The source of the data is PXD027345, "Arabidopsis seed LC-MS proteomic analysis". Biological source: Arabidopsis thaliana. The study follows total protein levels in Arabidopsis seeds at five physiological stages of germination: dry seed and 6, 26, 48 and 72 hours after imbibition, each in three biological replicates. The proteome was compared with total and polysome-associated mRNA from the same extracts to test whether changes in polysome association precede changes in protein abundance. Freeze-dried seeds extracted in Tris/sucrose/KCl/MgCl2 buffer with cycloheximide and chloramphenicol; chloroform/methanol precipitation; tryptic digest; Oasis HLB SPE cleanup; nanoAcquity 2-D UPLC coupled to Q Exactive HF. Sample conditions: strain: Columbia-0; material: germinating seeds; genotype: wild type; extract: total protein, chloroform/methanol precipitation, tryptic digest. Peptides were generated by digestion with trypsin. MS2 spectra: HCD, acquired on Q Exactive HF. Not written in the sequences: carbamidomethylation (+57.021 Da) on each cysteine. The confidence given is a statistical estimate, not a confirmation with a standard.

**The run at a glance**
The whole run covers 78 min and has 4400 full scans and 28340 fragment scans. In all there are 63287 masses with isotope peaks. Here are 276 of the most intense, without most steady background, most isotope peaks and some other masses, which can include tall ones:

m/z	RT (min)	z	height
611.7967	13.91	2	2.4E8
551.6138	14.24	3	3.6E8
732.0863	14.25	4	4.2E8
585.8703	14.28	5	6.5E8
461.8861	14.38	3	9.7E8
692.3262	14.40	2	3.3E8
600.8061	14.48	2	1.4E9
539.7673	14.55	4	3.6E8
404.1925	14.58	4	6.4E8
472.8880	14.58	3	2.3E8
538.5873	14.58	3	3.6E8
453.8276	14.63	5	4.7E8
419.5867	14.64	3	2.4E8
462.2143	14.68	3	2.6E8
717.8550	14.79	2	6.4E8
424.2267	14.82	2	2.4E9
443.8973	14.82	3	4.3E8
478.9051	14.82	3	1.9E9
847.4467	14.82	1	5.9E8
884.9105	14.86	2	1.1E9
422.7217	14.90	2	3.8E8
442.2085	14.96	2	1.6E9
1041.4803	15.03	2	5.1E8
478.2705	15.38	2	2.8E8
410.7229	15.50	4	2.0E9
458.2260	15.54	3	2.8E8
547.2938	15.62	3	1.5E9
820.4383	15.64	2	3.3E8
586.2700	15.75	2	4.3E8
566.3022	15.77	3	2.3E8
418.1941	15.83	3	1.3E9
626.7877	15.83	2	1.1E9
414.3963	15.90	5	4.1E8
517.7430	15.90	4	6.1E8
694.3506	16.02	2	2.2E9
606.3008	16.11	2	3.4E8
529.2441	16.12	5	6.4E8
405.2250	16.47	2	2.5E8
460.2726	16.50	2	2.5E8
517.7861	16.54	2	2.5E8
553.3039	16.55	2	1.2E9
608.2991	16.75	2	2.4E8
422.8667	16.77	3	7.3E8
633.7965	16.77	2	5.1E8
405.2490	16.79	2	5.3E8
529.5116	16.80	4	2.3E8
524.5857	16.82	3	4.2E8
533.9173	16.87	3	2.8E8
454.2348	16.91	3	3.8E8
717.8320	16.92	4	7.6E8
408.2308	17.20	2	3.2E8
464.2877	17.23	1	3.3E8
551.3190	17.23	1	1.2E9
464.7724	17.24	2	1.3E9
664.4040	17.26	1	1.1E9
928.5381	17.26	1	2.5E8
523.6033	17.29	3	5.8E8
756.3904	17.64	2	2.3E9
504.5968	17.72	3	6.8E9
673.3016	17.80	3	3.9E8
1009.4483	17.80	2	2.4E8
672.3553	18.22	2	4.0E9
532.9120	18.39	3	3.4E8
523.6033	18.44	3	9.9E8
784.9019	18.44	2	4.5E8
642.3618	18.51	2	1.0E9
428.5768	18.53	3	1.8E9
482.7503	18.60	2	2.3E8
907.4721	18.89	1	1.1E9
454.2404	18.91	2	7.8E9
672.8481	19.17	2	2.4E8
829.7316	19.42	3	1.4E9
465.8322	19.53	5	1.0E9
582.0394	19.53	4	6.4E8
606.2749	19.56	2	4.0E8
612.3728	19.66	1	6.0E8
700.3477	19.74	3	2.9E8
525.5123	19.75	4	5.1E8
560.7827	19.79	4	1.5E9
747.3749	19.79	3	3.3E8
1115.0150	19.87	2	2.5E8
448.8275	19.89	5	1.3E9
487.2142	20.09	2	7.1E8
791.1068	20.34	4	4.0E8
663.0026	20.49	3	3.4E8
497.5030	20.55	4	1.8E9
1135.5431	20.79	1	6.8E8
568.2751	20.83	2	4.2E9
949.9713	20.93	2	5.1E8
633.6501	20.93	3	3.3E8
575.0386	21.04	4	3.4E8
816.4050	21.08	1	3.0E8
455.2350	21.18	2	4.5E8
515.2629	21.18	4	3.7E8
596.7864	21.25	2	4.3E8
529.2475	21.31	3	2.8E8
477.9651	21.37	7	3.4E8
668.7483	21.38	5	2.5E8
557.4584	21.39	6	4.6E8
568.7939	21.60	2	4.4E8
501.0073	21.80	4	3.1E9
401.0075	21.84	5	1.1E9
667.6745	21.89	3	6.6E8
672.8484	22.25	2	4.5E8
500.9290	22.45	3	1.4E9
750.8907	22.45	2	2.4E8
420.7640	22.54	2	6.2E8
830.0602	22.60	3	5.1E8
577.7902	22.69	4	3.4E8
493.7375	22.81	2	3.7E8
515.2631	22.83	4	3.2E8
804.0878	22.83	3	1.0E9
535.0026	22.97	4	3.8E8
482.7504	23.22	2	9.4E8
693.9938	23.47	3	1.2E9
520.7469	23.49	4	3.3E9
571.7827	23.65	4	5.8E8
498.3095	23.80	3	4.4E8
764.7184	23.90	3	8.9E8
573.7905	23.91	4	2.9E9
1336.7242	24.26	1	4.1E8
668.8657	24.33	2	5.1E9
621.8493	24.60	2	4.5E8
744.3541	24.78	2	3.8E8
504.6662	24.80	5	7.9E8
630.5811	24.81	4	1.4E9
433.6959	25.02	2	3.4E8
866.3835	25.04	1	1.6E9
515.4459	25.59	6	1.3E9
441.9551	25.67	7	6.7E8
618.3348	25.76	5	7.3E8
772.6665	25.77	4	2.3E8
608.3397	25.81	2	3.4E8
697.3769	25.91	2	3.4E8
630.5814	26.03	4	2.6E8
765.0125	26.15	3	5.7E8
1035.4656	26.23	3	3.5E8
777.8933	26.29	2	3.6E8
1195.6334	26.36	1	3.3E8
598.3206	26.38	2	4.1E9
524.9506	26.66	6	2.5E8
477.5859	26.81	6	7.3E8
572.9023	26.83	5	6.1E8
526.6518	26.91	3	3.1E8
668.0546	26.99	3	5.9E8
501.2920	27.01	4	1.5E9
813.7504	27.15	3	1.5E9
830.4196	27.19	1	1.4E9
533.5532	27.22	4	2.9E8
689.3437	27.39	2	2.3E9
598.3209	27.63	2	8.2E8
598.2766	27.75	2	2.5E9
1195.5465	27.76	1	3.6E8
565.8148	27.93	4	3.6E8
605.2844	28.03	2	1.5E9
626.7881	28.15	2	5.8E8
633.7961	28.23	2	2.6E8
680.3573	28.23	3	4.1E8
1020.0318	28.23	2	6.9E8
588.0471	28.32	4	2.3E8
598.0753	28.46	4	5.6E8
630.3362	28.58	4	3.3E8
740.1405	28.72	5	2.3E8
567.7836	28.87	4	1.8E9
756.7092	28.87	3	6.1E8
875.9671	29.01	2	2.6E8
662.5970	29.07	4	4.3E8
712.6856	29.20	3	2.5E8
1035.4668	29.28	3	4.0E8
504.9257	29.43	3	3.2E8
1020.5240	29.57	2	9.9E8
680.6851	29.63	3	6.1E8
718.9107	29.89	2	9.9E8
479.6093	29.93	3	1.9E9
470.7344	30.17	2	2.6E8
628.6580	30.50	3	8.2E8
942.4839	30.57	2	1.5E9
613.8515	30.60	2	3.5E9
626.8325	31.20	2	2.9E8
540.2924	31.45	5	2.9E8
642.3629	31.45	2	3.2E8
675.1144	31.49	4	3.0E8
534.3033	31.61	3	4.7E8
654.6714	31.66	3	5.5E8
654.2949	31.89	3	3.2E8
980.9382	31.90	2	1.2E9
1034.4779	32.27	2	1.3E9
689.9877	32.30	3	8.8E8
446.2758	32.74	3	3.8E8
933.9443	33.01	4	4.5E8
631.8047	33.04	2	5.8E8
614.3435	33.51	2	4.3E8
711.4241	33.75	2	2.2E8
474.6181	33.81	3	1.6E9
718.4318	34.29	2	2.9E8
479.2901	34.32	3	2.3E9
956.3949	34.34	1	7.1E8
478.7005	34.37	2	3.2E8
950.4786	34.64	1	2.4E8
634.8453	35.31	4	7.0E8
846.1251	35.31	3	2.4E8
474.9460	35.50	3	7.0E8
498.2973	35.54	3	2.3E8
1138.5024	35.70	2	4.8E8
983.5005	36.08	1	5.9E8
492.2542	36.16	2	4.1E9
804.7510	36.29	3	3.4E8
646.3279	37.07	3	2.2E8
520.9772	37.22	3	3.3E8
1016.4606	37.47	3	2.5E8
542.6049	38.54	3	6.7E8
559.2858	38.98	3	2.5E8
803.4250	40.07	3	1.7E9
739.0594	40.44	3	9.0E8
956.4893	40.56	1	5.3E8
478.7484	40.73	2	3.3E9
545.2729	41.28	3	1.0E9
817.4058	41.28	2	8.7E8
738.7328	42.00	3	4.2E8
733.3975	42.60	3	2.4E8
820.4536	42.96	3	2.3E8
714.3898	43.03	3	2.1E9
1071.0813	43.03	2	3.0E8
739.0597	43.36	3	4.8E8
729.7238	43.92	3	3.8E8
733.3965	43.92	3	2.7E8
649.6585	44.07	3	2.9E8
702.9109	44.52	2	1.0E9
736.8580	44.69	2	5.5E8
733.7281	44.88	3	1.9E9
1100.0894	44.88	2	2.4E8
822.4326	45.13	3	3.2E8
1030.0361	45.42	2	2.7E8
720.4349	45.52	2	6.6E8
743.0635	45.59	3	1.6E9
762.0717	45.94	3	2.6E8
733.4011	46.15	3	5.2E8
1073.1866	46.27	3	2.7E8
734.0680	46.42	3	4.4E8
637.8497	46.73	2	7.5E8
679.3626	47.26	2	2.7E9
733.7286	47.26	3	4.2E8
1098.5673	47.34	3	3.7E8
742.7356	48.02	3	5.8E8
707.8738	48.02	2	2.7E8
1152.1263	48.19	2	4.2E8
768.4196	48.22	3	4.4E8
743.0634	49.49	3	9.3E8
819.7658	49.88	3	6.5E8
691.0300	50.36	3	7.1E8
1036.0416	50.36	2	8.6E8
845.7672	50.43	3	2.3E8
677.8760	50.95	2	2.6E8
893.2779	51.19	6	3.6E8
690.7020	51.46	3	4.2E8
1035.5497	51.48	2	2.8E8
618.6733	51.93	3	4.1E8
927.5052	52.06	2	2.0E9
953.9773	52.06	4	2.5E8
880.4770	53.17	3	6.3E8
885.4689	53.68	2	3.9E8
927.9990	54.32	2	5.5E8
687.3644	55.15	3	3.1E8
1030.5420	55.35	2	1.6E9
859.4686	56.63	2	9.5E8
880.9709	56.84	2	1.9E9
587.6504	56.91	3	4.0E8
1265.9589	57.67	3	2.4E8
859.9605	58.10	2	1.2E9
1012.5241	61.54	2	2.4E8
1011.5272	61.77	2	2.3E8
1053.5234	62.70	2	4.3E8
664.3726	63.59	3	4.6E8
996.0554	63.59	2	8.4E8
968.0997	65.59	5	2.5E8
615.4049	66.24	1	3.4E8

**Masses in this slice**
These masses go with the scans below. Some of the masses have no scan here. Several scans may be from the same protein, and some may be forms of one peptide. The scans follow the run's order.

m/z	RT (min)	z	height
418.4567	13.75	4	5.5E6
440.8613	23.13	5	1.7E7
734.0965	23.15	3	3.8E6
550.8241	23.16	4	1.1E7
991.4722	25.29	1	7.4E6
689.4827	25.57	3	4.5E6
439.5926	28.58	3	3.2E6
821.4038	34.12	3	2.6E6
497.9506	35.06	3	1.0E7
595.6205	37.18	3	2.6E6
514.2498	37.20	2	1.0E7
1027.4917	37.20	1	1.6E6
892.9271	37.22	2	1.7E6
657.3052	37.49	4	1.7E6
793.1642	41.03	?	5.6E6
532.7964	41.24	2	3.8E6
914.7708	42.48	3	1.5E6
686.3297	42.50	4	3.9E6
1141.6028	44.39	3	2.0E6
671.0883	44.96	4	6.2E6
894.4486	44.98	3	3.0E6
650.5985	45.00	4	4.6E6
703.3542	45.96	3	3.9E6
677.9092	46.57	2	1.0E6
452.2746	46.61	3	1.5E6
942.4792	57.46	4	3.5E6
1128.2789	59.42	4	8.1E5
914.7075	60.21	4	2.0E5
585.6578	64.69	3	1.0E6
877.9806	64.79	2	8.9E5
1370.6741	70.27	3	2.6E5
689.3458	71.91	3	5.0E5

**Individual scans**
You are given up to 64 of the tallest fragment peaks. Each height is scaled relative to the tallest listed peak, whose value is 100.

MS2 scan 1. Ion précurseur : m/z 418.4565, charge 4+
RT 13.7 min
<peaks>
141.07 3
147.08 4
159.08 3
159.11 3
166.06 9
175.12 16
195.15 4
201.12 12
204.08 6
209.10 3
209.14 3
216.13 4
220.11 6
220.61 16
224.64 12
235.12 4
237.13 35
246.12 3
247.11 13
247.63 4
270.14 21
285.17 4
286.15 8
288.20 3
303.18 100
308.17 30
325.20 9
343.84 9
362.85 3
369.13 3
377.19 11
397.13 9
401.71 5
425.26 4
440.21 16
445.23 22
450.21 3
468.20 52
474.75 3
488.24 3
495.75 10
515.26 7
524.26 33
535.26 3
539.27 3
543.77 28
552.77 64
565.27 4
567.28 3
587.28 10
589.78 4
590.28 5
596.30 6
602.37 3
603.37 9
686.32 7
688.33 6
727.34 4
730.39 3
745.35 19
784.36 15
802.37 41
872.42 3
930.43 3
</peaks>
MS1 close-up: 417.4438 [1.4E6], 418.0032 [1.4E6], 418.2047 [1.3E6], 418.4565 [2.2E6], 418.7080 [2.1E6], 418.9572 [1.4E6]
What it could be:
1) VHACVGGTSVREDQR: very high
Ions assigned: y2 303.18; y10^2 552.77; b4 468.20; b2 237.13; y9^2 524.26; b3 308.17; y10-H2O^2 543.77; y7^2 445.23; y1 175.12; a4 440.21; y8^2 495.75; y2-NH3 286.15; y9-H2O^2 515.26; y5-NH3 686.32; y6^2 401.71; y2-H2O 285.17; y5^3 235.12; y7-NH3 872.42; int GT-H2O 141.07; int GT 159.08; a5 539.27; int HA 209.10; int HAC 369.13; a2 209.14; b5 567.28

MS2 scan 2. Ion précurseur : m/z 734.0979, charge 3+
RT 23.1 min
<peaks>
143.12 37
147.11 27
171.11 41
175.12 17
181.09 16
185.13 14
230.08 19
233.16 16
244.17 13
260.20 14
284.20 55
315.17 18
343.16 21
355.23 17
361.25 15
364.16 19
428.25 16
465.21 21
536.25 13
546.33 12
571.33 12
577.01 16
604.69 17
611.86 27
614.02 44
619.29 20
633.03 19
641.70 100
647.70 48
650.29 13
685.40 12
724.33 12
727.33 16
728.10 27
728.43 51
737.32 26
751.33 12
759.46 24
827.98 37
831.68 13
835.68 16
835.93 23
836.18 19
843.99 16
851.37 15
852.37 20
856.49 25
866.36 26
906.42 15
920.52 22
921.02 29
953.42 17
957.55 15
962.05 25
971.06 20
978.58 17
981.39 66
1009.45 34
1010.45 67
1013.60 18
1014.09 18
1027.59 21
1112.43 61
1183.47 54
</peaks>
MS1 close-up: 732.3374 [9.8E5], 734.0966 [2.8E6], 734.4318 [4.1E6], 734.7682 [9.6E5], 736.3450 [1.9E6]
What it could be:
1) IFPRPTSGPLRPVVHGQTLK: high
Ions assigned: p-NH3^3 728.43; b15^2 827.98; b17^2 isotope 921.02; y1 147.11; p-H2O^3 728.10; b11^2 611.86; b18-H2O^2 962.05; b16^2 856.49; b14^2 759.46; b17^2 920.52; int PTSG 343.16; b19^2 1027.59; y9 978.58; a2 233.16; y16^2 843.99; y3 361.25; y2 260.20; y5 546.33

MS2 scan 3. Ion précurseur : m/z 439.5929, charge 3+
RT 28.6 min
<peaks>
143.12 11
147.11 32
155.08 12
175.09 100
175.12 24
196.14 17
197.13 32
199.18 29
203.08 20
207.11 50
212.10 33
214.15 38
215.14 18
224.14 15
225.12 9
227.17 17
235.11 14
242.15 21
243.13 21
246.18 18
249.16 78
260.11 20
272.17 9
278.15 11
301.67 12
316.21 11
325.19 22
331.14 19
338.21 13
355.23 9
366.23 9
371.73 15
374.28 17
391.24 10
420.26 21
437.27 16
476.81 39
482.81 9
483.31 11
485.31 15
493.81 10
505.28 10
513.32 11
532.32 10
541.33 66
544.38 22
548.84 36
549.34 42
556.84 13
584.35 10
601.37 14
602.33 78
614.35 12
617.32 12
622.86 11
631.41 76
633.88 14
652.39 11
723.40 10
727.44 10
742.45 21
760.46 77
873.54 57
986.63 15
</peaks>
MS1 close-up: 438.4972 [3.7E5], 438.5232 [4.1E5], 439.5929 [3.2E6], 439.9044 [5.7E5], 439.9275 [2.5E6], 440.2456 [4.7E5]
What it could be:
1) AMQLLESGLKVK: very high
Ions assigned: a2 175.09; y7 760.46; y6 631.41; y8 873.54; y10-NH3^2 549.34; int QL-CO 214.15; y10-H2O^2 548.84; y1 147.11; int LL-CO 199.18; y5 544.38; y7-H2O 742.45; int QL 242.15; int LE 243.13; int MQ 260.11; b2 203.08; b3 331.14; y2 246.18; int LE-CO 215.14; y3 374.28; int LL 227.17; y8^2 437.27; y7-H2O^2 371.73; y9 986.63; y6^2 316.21; y9^2 493.81; int LE-H2O 225.12; int QLL 355.23

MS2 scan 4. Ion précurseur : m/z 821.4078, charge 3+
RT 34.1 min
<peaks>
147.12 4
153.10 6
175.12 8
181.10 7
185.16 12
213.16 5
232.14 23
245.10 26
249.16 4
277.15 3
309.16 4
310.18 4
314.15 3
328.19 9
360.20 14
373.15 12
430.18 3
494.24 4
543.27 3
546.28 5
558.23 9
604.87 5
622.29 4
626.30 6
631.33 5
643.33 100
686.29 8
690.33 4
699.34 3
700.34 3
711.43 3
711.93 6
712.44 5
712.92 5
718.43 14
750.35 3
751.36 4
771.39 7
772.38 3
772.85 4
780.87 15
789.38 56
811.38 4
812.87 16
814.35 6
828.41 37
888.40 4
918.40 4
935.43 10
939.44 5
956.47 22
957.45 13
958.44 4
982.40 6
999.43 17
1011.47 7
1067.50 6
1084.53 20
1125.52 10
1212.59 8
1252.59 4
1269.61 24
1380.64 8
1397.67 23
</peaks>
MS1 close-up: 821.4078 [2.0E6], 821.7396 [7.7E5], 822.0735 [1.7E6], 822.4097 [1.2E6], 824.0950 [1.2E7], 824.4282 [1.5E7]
What it could be:
1) IVDICEKGDSFIKEQTASMYK: high
Ions assigned: a2 185.16; y19^2 1125.52; b3 328.19; y17^2 1011.47; b2 213.16; y2 310.18; y1 147.12; y6 700.34; y9^2 543.27

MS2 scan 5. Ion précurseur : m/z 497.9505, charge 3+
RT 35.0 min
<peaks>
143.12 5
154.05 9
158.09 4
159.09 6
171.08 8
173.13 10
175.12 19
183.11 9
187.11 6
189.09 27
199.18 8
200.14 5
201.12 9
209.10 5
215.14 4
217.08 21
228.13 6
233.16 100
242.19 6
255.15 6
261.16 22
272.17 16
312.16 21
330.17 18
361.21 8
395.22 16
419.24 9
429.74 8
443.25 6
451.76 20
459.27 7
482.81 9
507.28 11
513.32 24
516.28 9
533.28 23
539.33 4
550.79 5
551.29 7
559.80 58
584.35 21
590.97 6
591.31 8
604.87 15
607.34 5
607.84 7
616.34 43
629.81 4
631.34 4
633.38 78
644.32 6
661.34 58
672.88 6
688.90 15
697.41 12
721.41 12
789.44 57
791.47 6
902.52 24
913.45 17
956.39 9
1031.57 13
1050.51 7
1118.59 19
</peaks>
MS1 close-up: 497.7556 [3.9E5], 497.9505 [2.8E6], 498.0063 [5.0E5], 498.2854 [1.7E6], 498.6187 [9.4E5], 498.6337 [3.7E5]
What it could be:
1) FIISEIKQNFPR: very high
Ions assigned: a2 233.16; y5 661.34; y9^2 559.80; y6 789.44; y10^2 616.34; int SE-CO 189.09; y7 902.52; y4 533.28; b2 261.16; int SE 217.08; int ISE-H2O 312.16; y7^2 451.76; y9 1118.59; y1 175.12; int ISE 330.17; y2 272.17; y6^2 395.22; y8 1031.57; y8-H2O^2 507.28; int IS-CO 173.13; int IS 201.12; int IS-H2O 183.11; y3 419.24; y8^2 516.28; y10-NH3^2 607.84; y9-NH3^2 551.29; y5-NH3 644.32; int IK 242.19; y7-NH3^2 443.25; y11^2 672.88; y2-NH3 255.15; y9-H2O^2 550.79; y10-H2O^2 607.34; y1-NH3 158.09

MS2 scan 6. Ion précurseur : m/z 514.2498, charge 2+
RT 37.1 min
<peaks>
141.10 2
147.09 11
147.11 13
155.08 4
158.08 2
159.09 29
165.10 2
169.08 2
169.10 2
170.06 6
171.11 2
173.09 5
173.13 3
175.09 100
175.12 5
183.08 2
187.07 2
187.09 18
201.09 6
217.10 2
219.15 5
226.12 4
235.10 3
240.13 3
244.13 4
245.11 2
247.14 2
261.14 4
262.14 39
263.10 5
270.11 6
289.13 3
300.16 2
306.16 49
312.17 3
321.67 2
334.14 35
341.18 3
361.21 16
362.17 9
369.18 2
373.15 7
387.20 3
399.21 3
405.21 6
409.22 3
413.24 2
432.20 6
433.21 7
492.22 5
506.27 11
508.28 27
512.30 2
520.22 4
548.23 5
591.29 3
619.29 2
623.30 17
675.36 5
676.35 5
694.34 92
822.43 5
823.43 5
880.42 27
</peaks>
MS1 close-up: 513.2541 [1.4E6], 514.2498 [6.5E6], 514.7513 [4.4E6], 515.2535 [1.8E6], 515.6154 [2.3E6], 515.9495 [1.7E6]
What it could be:
1) FWADFVDK: very high
Ions assigned: y6 694.34; a2 306.16; y2 262.14; int ADF 334.14; imm. W 159.09; y7 880.42; y4 508.28; y5 623.30; y3 361.21; y1 147.11; int DFV 362.17; int ADFV 433.21; int WAD 373.15; y7-NH3^2 432.20; int DF 263.10; int FV-CO 219.15; a4 492.22; b4 520.22; y2-H2O 244.13; int FV 247.14; y2-NH3 245.11; int AD 187.07

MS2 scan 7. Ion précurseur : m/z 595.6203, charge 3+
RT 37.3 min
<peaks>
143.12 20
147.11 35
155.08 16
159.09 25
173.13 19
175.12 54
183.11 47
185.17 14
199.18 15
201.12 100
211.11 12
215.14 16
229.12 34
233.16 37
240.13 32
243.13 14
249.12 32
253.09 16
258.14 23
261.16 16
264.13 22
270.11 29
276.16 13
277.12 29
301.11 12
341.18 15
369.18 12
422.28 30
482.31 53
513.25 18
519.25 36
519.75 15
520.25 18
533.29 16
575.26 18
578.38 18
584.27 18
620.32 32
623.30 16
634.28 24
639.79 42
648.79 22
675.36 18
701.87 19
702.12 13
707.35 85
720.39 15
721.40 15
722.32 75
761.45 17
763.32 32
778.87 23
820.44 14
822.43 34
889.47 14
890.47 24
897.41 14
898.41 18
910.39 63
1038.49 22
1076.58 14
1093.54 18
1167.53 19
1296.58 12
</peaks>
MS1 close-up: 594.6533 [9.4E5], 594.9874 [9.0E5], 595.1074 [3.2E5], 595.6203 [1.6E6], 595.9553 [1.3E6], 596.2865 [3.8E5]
What it could be:
1) EVIFEEKFEDGWEK: very high
Ions assigned: a2 201.12; y11^2 722.32; y7 910.39; y10-H2O^2 639.79; y4 519.25; y1 147.11; b2 229.12; y6 763.32; imm. W 159.09; y5 634.28; y12^2 778.87; y2-H2O 258.14; y8 1038.49; y10^2 648.79; y9 1167.53; y9^2 584.27; y9-H2O^2 575.26; y8^2 isotope 520.25; y8^2 519.75; y2 276.16; b2-H2O 211.11; y10 1296.58

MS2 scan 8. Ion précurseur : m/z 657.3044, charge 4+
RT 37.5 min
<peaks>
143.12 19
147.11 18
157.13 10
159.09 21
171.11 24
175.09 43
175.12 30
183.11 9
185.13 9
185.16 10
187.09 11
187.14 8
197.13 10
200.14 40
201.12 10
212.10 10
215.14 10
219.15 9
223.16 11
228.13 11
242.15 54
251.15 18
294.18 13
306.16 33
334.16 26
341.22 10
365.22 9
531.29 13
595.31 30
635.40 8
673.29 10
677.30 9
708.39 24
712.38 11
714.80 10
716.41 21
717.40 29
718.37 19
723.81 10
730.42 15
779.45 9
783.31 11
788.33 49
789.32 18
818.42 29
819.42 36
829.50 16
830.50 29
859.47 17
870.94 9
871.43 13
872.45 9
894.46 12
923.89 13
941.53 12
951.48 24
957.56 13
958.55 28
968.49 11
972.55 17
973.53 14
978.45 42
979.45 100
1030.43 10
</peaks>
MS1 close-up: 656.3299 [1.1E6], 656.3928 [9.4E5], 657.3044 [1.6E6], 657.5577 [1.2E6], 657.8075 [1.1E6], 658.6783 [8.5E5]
What it could be:
1) HLDCAADYRNETEVGDALTEAFK selected as M+1: very high
Ions assigned: b13^2 788.33; y5 595.31; y9 951.48; y6 708.39; b2 251.15; y1 147.11; b16^2 923.89; y2 294.18; y8 894.46; a2 223.16; b7 783.31; b12^2 723.81; b12-H2O^2 714.80; b11^2 673.29; y3^2 183.11; y3 365.22

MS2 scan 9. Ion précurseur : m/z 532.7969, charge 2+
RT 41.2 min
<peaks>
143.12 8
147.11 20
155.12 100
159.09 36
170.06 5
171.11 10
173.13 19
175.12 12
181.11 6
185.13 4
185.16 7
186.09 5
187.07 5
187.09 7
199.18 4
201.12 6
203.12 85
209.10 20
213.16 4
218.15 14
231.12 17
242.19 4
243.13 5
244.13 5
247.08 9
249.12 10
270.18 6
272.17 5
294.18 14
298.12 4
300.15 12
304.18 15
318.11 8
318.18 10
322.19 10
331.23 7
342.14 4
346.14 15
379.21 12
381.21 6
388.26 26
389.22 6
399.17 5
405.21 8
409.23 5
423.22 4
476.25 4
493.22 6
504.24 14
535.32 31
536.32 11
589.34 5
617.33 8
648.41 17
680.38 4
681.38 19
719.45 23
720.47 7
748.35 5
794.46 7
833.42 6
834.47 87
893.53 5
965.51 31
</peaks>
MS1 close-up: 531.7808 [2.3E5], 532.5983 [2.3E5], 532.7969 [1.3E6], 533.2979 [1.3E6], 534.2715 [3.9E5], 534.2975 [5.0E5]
What it could be:
1) VMDALFGLAK: very high
Ions assigned: y8 834.47; a2 203.12; y9 965.51; y5 535.32; y4 388.26; y7 719.45; y1 147.11; y6 648.41; b2 231.12; b3 346.14; y2 218.15; int DAL 300.15; int LFG 318.18; int GL 171.11; int MD 247.08; int GL-CO 143.12; int MDA 318.11; y3 331.23; y2-NH3 201.12; int ALFG 389.22; y8-NH3^2 409.23; b4-H2O 399.17; int DA 187.07; int AL 185.13

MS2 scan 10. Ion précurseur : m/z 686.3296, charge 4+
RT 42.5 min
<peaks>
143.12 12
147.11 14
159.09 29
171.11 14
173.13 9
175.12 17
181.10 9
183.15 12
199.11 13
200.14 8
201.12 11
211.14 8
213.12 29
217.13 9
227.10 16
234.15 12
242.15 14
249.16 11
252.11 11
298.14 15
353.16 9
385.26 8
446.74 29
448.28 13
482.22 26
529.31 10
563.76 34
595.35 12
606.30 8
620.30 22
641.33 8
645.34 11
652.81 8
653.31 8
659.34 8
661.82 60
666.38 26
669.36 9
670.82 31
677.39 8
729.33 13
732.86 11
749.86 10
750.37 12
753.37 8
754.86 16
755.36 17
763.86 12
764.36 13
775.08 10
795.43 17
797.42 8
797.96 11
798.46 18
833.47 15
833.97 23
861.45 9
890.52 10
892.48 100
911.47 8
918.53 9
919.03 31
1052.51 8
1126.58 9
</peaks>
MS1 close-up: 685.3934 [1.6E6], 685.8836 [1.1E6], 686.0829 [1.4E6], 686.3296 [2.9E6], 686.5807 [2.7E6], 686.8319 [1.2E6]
What it could be:
1) GGHTQFTPHYITWYCPEAFTLSK selected as M+1: very high
Ions assigned: y8 892.48; b12-H2O^2 661.82; b10^2 563.76; b12^2 670.82; y8^2 446.74; imm. W 159.09; b9^2 482.22; y6 666.38; b11^2 620.30; b13-NH3^2 755.36; y7 795.43; int PE 227.10; b13-H2O^2 754.86; int PEA 298.14; int TP-CO 171.11; y1 147.11; y4 448.28; b13^2 isotope 764.36; int TP 199.11; b7 729.33; y5 595.35; b13^2 763.86; y2 234.15; int LS 201.12; b3 252.11; b4 353.16; int TP-H2O 181.10; int LS-CO 173.13; y9 1052.51; int PEAFTL 659.34

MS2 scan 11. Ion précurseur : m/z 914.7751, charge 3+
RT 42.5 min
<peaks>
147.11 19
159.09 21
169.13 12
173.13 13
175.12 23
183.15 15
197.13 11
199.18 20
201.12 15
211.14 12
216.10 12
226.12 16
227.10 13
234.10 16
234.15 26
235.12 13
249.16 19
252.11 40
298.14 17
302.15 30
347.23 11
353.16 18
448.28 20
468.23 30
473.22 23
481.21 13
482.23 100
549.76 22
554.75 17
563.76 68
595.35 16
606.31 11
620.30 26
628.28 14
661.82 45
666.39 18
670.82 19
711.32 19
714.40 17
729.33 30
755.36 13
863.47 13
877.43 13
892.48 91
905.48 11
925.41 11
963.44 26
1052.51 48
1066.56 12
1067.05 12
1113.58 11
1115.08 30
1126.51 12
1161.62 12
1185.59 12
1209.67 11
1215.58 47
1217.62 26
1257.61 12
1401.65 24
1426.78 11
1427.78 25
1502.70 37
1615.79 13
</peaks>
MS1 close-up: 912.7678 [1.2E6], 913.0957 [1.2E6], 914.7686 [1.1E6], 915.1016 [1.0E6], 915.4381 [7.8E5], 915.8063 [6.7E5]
What it could be:
1) GGHTQFTPHYITWYCPEAFTLSK selected as M+1: very high
Ions assigned: b9^2 482.23; y8 892.48; b10^2 563.76; y9 1052.51; y10 1215.58; b12-H2O^2 661.82; b3 252.11; y12 1502.70; b7 729.33; b11^2 620.30; b9 963.44; y2 234.15; y11 1401.65; b9-H2O^2 473.22; imm. W 159.09; y4 448.28; b12^2 670.82; y1 147.11; b7-H2O 711.32; b4 353.16; b10-H2O^2 554.75; int PEA 298.14; b3-H2O 234.10; y5 595.35; int LS 201.12; b6 628.28; b5 481.21; int LS-CO 173.13; y13 1615.79; int PE 227.10; int PH 235.12; b10 1126.51; y3 347.23; b15^2 925.41

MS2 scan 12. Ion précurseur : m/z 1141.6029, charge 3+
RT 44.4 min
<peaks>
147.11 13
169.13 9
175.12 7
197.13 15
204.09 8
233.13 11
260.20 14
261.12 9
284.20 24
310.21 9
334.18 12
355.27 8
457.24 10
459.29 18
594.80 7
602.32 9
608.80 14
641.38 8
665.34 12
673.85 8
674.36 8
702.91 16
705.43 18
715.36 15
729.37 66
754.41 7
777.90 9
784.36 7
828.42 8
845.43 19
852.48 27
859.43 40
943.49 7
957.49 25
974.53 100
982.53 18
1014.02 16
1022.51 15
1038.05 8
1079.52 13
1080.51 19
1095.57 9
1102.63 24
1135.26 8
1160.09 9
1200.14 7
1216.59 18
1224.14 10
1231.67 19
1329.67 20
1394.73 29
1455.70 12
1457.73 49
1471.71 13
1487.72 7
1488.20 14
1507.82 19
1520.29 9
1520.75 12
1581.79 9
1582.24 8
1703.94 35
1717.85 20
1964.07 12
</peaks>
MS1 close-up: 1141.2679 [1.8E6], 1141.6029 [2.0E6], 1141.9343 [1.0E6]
What it could be:
1) LGLVECVNHGHLQPYPVLYEKPGDFVAQIK selected as M+2: very high
Ions assigned: y9 974.53; b13^2 729.37; b13 1457.73; b15^2 859.43; y15 1703.94; y12 1394.73; y15^2 852.48; b17^2 957.49; y10 1102.63; b3 284.20; b12 1329.67; b15 1717.85; y13 1507.82; y11 1231.67; y17^2 982.53; y6 705.43; y4 459.29; b11 1216.59; b18^2 1014.02; int PV 197.13; b9 1022.51; b11^2 608.80; y2 260.20; y1 147.11; b12^2 665.34; y17 1964.07; int PY-CO 233.13; int PYPV 457.24; b21^2 1224.14; int PVL 310.21; int PV-CO 169.13; int PVLYE 602.32; b14^2 777.90; b20^2 1160.09; b19^2 1095.57; int PY 261.12; y18-NH3^2 1038.05; p-NH3^3 1135.26; y13^2 754.41; y21^2 1200.14

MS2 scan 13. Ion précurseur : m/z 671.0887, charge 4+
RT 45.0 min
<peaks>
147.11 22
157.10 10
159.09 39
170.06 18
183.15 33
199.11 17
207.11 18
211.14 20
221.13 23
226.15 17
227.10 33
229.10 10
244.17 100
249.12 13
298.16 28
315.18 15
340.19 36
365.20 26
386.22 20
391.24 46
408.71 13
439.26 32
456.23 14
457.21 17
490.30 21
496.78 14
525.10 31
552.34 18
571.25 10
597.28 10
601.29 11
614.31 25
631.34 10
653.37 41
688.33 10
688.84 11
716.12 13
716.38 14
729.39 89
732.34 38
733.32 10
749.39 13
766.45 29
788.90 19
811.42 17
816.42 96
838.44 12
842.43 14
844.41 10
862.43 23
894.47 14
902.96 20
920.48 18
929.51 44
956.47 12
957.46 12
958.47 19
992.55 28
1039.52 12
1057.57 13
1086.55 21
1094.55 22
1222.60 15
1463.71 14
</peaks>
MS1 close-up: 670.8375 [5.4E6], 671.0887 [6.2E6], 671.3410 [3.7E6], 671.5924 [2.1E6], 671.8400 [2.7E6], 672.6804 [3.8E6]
What it could be:
1) WKAPMIDNPEFKDDPELYVFPK selected as M+2: very high
Ions assigned: y2 244.17; y3 391.24; y5 653.37; imm. W 159.09; int PEL 340.19; y6 766.45; y8 992.55; b2-NH3 298.16; b5 614.31; y14^2 862.43; y1 147.11; y4 490.30; b3 386.22; int PMID 457.21; y2-H2O 226.15; b2 315.18; y10 1222.60; y8^2 496.78; b7 842.43; y12^2 749.39; b8 956.47; int PMIDN 571.25; b5-NH3 597.28

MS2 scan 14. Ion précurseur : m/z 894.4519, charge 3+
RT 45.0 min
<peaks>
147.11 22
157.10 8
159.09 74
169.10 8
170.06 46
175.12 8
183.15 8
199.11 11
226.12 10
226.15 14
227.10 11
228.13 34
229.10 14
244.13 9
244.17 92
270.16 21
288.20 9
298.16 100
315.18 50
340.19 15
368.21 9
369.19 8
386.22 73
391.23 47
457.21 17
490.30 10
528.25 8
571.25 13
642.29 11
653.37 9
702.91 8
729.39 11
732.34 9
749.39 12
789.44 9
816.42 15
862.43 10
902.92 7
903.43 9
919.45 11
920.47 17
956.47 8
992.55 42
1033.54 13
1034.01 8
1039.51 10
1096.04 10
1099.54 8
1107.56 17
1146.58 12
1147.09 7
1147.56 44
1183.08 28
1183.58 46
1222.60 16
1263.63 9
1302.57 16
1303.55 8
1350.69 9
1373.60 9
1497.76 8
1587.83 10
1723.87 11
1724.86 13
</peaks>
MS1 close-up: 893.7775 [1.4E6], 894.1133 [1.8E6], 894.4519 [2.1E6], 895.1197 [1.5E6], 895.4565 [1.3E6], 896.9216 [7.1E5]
What it could be:
1) WKAPMIDNPEFKDDPELYVFPK selected as M+2: very high
Ions assigned: b2-NH3 298.16; y2 244.17; imm. W 159.09; b3 386.22; b2 315.18; y3 391.23; y20^2 isotope 1183.58; y19^2 1147.56; y8 992.55; y20^2 1183.08; y1 147.11; int PMID 457.21; y10 1222.60; int PEL 340.19; y2-H2O 226.15; int PM 229.10; y14 isotope 1724.86; int PMIDN 571.25; y12^2 749.39; y14 1723.87; y15^2 919.45; int PE 227.10; int PE-CO 199.11; y4 490.30; y14^2 862.43; b3-H2O 368.21; y11 1350.69; int KD 244.13; y5 653.37; b8 956.47; y12 1497.76; int AP 169.10; b3-NH3 369.19

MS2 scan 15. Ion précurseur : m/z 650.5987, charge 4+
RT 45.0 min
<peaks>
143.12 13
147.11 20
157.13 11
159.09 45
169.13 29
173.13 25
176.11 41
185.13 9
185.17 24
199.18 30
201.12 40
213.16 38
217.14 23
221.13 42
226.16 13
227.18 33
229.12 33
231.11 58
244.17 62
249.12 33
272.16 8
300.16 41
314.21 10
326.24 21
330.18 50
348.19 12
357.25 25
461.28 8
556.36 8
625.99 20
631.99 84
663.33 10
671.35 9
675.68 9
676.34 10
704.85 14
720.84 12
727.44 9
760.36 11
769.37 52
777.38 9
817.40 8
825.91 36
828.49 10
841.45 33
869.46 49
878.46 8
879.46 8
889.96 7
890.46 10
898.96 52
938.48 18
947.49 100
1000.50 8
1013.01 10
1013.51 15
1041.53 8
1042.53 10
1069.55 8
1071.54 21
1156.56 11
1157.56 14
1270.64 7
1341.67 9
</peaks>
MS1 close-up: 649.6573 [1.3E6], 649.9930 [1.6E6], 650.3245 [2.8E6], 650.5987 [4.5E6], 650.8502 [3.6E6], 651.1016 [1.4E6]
What it could be:
1) FTVLLMPN[+0.9840]GSDRITSHTLQELPK selected as M+1: high
Ions assigned: y17^2 947.49; y17^3 631.99; y2 244.17; b2-H2O 231.11; y16^2 898.96; b3-H2O 330.18; a2 221.13; int TV 201.12; int VL 213.16; int LL 227.18; y15^2 841.45; b2 249.12; int LL-CO 199.18; int TV-CO 173.13; y3 357.25; int VL-CO 185.17; int VLL 326.24; y1 147.11; y17-H2O^2 938.48; y18^2 isotope 1013.51; y2-H2O 226.16; b3 348.19; int TVL 314.21; y7 828.49; y18^2 1013.01; y16-NH3^2 890.46; y18^3 675.68; b4 461.28; y19^2 1069.55; b5-H2O 556.36; y16-H2O^2 889.96

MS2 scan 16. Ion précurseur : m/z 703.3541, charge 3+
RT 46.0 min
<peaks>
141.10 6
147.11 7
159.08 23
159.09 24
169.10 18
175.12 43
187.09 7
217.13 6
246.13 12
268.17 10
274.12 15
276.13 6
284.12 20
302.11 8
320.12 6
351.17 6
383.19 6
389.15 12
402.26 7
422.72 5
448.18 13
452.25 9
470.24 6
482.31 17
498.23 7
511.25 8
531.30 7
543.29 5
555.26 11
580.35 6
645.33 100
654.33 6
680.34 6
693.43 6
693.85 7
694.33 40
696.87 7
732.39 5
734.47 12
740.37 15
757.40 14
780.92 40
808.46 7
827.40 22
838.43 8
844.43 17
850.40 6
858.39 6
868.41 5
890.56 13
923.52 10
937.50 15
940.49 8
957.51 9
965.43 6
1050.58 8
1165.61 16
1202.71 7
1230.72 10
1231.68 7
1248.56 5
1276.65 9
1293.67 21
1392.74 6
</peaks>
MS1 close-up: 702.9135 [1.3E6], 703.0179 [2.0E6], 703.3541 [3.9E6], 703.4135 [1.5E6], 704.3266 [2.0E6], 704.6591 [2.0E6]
What it could be:
1) SASWDPAVQDIEDLKSFAK selected as M+1: very high
Ions assigned: y14^2 780.92; imm. W 159.09; b2 159.08; y11 1293.67; int DPA 284.12; y10 1165.61; y8 937.50; int SWD 389.15; int PAV 268.17; y11-NH3 1276.65; y4 452.25; y9 1050.58; y15^2 838.43; int PAVQD 511.25; y1 147.11; y12^2 696.87; y7 808.46; y12 1392.74; y5 580.35; y6 693.43; int DPAV 383.19; y13^2 732.39

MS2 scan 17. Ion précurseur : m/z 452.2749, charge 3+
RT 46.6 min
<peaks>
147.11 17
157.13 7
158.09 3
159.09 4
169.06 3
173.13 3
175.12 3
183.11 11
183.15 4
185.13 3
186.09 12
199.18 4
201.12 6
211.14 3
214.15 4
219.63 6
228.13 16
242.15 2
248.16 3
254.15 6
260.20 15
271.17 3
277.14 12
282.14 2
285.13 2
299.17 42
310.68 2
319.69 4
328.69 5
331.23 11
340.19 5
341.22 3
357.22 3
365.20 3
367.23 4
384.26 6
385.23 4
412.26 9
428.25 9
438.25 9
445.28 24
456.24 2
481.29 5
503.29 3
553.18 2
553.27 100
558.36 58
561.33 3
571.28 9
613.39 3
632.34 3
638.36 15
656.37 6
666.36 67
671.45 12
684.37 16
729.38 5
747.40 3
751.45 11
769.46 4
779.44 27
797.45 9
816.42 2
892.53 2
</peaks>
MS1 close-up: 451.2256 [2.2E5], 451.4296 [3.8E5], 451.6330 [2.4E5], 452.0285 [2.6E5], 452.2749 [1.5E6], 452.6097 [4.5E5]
What it could be:
1) EGIRDLILNAIK: very high
Ions assigned: b5-H2O 553.27; b6-H2O 666.36; y5 558.36; int LNA 299.17; b7-H2O 779.44; y4 445.28; y1 147.11; int LN 228.13; b6 684.37; y2 260.20; y6 671.45; b5-H2O^2 277.14; int NA 186.09; y3 331.23; b5 571.28; b4-H2O 438.25; y4-NH3 428.25; int ILNA 412.26; b7 797.45; int AI-CO 157.13; a6 656.37; b4-H2O^2 219.63; a7 769.46; int NA-CO 158.09; y11^2 613.39; b2-H2O 169.06; int ILN 341.22; int AI 185.13; y5-NH3^2 271.17; b8-H2O 892.53; b3-H2O 282.14

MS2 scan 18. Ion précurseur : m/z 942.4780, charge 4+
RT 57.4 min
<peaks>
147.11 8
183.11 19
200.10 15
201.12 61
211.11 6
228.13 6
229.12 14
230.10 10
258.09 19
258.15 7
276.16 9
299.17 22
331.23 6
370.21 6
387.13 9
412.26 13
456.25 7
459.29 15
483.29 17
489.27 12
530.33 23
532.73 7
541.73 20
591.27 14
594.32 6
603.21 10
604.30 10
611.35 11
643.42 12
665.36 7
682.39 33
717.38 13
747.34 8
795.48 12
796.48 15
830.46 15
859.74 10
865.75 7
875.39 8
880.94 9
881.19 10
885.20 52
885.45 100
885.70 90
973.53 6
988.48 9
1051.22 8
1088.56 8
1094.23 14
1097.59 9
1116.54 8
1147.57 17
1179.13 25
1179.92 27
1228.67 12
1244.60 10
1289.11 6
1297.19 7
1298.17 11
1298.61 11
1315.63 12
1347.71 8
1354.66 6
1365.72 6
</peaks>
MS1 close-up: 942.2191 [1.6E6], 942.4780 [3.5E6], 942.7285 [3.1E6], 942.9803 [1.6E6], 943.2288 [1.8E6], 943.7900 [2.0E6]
What it could be:
1) EVPCETDQLTHVYTFVLRPDATYSILIDNVEK selected as M+1: very high
Ions assigned: y30^4 isotope 885.45; y30^4 2nd isotope 885.70; a2 201.12; y30^4 885.20; y30^3 1179.92; y20^2 1179.13; y29^3 1147.57; y7 830.46; b2 229.12; y28^3 1094.23; y6 717.38; y4 489.27; y21^2 1228.67; y5 604.30; int PCETD 603.21; int PCE 387.13; y19^2 1097.59; y2 276.16; y27^3 1051.22; y1 147.11; y23^2 1347.71; y2-H2O 258.15; int LIDN 456.25; y22^2 1297.19; y17^2 973.53; b2-H2O 211.11; y12 1365.72

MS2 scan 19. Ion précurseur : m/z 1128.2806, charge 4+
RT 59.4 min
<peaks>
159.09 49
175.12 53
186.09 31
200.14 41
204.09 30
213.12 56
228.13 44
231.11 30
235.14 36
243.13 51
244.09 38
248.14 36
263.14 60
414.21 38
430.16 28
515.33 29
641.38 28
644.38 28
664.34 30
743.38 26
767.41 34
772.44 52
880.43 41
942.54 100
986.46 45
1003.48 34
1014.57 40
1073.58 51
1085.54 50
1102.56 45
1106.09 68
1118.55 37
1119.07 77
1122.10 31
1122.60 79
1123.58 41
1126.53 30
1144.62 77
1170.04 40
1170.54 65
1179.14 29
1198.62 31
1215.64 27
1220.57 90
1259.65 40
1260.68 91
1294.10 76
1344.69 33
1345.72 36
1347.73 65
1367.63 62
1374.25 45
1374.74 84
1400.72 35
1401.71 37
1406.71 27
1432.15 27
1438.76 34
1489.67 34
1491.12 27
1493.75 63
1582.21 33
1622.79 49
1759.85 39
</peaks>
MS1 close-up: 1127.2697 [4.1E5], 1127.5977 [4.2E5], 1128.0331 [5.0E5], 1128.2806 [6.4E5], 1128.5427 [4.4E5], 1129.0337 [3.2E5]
What it could be:
1) QFDQKLNEVLEGQDEFFTSYDDVHESFDAMGLQENLLR selected as M+3: very high
Ions assigned: y8 942.54; y21^2 1220.57; y10 1144.62; y22^2 1294.10; y20^2 isotope 1170.54; y13 1493.75; y23^2 1367.63; y1 175.12; y6 772.44; y9 1073.58; int LE 243.13; b9-NH3 1085.54; y14 1622.79; b8-NH3 986.46; b9 1102.56; int LN 228.13; y15^2 880.43; int LN-CO 200.14; y20^2 1170.04; y11 1259.65; y15 1759.85; int DQ 244.09; b12 1401.71; a2 248.14; b8 1003.48; y25^2 1489.67; y27^2 1582.21; b11 1344.69; int GQ 186.09; b10-NH3 1198.62; y19^2 1126.53; b11-NH3^2 664.34; y4 515.33; y5 644.38; int EGQD 430.16; b10 1215.64; y12 1406.71; y24^2 1432.15; b6-NH3 743.38

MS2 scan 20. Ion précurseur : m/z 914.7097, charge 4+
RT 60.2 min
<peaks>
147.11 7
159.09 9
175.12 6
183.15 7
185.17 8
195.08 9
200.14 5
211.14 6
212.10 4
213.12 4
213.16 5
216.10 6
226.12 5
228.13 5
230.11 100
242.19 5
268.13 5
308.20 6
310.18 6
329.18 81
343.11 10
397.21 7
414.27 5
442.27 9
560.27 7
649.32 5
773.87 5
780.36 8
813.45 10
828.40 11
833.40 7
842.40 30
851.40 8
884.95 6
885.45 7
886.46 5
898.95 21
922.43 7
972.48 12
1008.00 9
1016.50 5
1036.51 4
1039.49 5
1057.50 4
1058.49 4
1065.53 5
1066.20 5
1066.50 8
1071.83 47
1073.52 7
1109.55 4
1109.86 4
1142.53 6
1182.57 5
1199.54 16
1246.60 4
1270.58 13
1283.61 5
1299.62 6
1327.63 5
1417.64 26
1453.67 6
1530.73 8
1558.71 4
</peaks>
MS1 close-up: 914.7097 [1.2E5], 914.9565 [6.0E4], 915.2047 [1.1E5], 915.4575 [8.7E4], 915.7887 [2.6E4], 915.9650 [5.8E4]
What it could be:
1) TQVIPPLPEDRFLCSFSHIFAGGYAAGYYSYK selected as M+1: very high
Ions assigned: b2 230.11; b3 329.18; y13 1417.64; y11 1199.54; y12 1270.58; b4 442.27; y6 780.36; int VI-CO 185.17; y7 851.40; y14 1530.73; y4 560.27; y3 397.21; int IP-CO 183.15; y8 922.43; y1 147.11; y2 310.18; y10 1142.53; y25^2 1453.67; int IP 211.14; int IPP 308.20; int VI 213.16; int QV-CO 200.14; int PPLPED 649.32; int QV 228.13; a4 414.27; y27^3 1039.49; b2-H2O 212.10; y29^3 1109.55

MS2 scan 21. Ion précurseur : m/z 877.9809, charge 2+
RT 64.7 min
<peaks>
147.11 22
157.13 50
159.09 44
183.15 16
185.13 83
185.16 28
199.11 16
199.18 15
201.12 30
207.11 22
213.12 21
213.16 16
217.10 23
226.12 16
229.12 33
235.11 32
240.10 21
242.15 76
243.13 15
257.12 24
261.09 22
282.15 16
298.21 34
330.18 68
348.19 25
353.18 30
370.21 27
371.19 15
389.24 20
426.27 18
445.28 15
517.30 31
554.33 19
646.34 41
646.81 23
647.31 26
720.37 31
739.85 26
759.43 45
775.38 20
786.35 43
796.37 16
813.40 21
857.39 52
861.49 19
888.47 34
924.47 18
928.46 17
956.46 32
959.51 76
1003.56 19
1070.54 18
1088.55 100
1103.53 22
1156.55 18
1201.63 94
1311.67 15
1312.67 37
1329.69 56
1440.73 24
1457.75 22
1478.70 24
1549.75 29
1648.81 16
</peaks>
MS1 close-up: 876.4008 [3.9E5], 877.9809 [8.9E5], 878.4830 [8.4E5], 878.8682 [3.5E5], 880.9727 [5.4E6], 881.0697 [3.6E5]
What it could be:
1) ALLQQLEAELEQLEK: very high
Ions assigned: y9 1088.55; y10 1201.63; b2 185.13; int LQ 242.15; y8 959.51; y11 1329.69; a2 157.13; y6 759.43; y5 646.34; y11-NH3 1312.67; y7 888.47; b3 298.21; y4 517.30; y12-H2O^2 720.37; int QLE-H2O 353.18; int LQQ 370.21; int QQ 257.12; y12-NH3 1440.73; y12 1457.75; y1 147.11; y3 389.24; b5 554.33; y9-H2O 1070.54; b4 426.27; int LE 243.13; int QLE 371.19; y11-H2O 1311.67

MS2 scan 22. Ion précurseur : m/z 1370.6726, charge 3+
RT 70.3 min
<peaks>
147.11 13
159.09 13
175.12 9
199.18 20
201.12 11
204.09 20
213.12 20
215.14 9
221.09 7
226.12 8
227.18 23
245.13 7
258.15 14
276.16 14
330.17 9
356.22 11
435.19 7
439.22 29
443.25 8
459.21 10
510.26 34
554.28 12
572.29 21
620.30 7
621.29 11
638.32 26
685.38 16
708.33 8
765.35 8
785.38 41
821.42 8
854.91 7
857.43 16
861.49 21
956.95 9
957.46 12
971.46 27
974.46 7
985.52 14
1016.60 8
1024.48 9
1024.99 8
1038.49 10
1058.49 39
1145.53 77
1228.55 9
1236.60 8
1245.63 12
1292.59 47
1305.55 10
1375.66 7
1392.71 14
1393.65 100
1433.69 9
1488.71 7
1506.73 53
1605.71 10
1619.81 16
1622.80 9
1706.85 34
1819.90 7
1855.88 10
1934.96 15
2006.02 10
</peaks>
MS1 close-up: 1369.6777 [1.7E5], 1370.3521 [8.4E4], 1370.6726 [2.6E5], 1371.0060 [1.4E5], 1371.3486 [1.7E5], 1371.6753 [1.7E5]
What it could be:
1) ILESELGDKPYFGGDSFGYVDISLITFSSWFQAYEK selected as M+1: very high
Ions assigned: y11 1393.65; y9 1145.53; y10 1292.59; y6 785.38; y8 1058.49; y14 1706.85; y4 510.26; y3 439.22; y7 971.46; y5 638.32; b2 227.18; b5 572.29; a2 199.18; b6 685.38; b8 857.43; y13 1619.81; y16 1934.96; b12 1392.71; y2-H2O 258.15; b9 985.52; y2 276.16; imm. W 159.09; y1 147.11; b18^2 isotope 957.46; b5-H2O 554.28; b11 1245.63; b3 356.22; y5-NH3 621.29; int IS 201.12; int LESE 459.21; b17 1855.88; b19^2 1038.49; int LES 330.17; int IT 215.14; b18^2 956.95; b23-H2O^2 1236.60; b4 443.25; int GYVD 435.19; b16^2 854.91; y5-H2O 620.30; int GY 221.09

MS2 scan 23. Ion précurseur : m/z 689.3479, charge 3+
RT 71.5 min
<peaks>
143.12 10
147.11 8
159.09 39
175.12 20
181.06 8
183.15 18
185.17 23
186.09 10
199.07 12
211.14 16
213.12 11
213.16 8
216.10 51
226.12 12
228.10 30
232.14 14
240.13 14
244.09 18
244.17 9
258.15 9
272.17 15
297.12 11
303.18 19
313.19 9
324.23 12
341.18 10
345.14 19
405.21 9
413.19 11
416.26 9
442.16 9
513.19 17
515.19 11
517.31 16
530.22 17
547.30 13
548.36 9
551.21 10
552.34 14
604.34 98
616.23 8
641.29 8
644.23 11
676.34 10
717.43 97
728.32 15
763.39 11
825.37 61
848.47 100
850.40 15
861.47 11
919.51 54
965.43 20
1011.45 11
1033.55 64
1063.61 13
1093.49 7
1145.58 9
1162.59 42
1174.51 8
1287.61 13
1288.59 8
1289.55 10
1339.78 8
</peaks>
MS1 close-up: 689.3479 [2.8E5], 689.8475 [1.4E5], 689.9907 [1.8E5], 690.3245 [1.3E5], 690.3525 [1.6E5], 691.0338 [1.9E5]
What it could be:
1) [+42.0106]-ANLPILLDYWPSMFGMR: very high
Ions assigned: y7 825.37; imm. W 159.09; b2 228.10; y1 175.12; y6 728.32; y8 1011.45; y7^2 413.19; b3 341.18; y10 1289.55; a3 313.19; y9 1174.51; y5 641.29

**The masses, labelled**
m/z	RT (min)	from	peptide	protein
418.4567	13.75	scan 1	VHACVGGTSVREDQR	EIF4A1 (or a close relative)
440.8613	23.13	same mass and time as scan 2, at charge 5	IFPRPTSGPLRPVVHGQTLK	RPL13B (or a close relative)
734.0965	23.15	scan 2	IFPRPTSGPLRPVVHGQTLK	RPL13B (or a close relative)
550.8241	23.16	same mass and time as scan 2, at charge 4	IFPRPTSGPLRPVVHGQTLK	RPL13B (or a close relative)
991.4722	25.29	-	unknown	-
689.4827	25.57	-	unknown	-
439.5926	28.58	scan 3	AMQLLESGLKVK	RPL11A (or a close relative)
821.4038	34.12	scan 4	IVDICEKGDSFIKEQTASMYK	EBP1
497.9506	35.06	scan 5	FIISEIKQNFPR	EBP1
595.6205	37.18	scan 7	EVIFEEKFEDGWEK	CRT1
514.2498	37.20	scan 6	FWADFVDK	GSTU20
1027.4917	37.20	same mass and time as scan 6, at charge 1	FWADFVDK	GSTU20
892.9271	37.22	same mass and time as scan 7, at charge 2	EVIFEEKFEDGWEK	CRT1
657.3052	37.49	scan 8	HLDCAADYRNETEVGDALTEAFK selected as M+1	Putative NADPH dependent mannose 6-phosphate reductase (Q8LBG6)
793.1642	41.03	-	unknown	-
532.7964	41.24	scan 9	VMDALFGLAK	CYOP
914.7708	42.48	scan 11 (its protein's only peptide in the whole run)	GGHTQFTPHYITWYCPEAFTLSK selected as M+1	VSR1 (rests on one peptide)
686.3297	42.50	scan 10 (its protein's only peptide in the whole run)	GGHTQFTPHYITWYCPEAFTLSK selected as M+1	VSR1 (rests on one peptide)
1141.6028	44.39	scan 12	LGLVECVNHGHLQPYPVLYEKPGDFVAQIK selected as M+2	EBP1
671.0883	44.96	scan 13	WKAPMIDNPEFKDDPELYVFPK selected as M+2	CRT1
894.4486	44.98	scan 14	WKAPMIDNPEFKDDPELYVFPK selected as M+2	CRT1
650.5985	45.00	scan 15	FTVLLMPN[+0.9840]GSDRITSHTLQELPK selected as M+1	EBP1
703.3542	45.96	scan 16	SASWDPAVQDIEDLKSFAK selected as M+1	CYOP
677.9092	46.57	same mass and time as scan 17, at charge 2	EGIRDLILNAIK	Putative NADPH dependent mannose 6-phosphate reductase (Q8LBG6)
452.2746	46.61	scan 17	EGIRDLILNAIK	Putative NADPH dependent mannose 6-phosphate reductase (Q8LBG6)
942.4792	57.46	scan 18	EVPCETDQLTHVYTFVLRPDATYSILIDNVEK selected as M+1	CRT1
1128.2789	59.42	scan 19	QFDQKLNEVLEGQDEFFTSYDDVHESFDAMGLQENLLR selected as M+3	EIF4A1
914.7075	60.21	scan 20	TQVIPPLPEDRFLCSFSHIFAGGYAAGYYSYK selected as M+1	CYOP (or a close relative)
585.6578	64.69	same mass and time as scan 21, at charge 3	ALLQQLEAELEQLEK	CYOP
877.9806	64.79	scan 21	ALLQQLEAELEQLEK	CYOP
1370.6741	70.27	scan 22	ILESELGDKPYFGGDSFGYVDISLITFSSWFQAYEK selected as M+1	GSTU20
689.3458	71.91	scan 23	[+42.0106]-ANLPILLDYWPSMFGMR	GSTU20

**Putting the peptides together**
- Scans 1 and 19: 2 peptides of Eukaryotic initiation factor 4A-1 (EIF4A1, P41376). These scans cover residues 15-52 and 138-152 of its 412 residues. 1 of the peptides could also come from a close relative.
- Scans 4, 5, 12 and 15: 4 peptides of ERBB-3 BINDING PROTEIN 1 (EBP1, Q96327). These scans cover residues 47-67, 262-273 and 288-340 of its 392 residues.
- Scans 6, 22 and 23: 3 peptides of Glutathione S-transferase U20 (GSTU20, Q8L7C9). These scans cover residues 2-18, 97-104 and 134-169 of its 217 residues.
- Scans 7, 13, 14 and 18: 3 peptides of Calreticulin-1 (CRT1, O04151). These scans cover residues 23-36, 163-194 and 293-314 of its 425 residues.
- Scans 8 and 17: 2 peptides of Putative NADPH dependent mannose 6-phosphate reductase (Q8LBG6). These scans cover residues 24-35 and 40-62 of its 309 residues.
- Scans 9, 16, 20 and 21: 4 peptides of Probable cytosolic oligopeptidase A (CYOP, Q949P2). These scans cover residues 35-49, 310-328, 371-380 and 598-629 of its 701 residues. 1 of the peptides could also come from a close relative.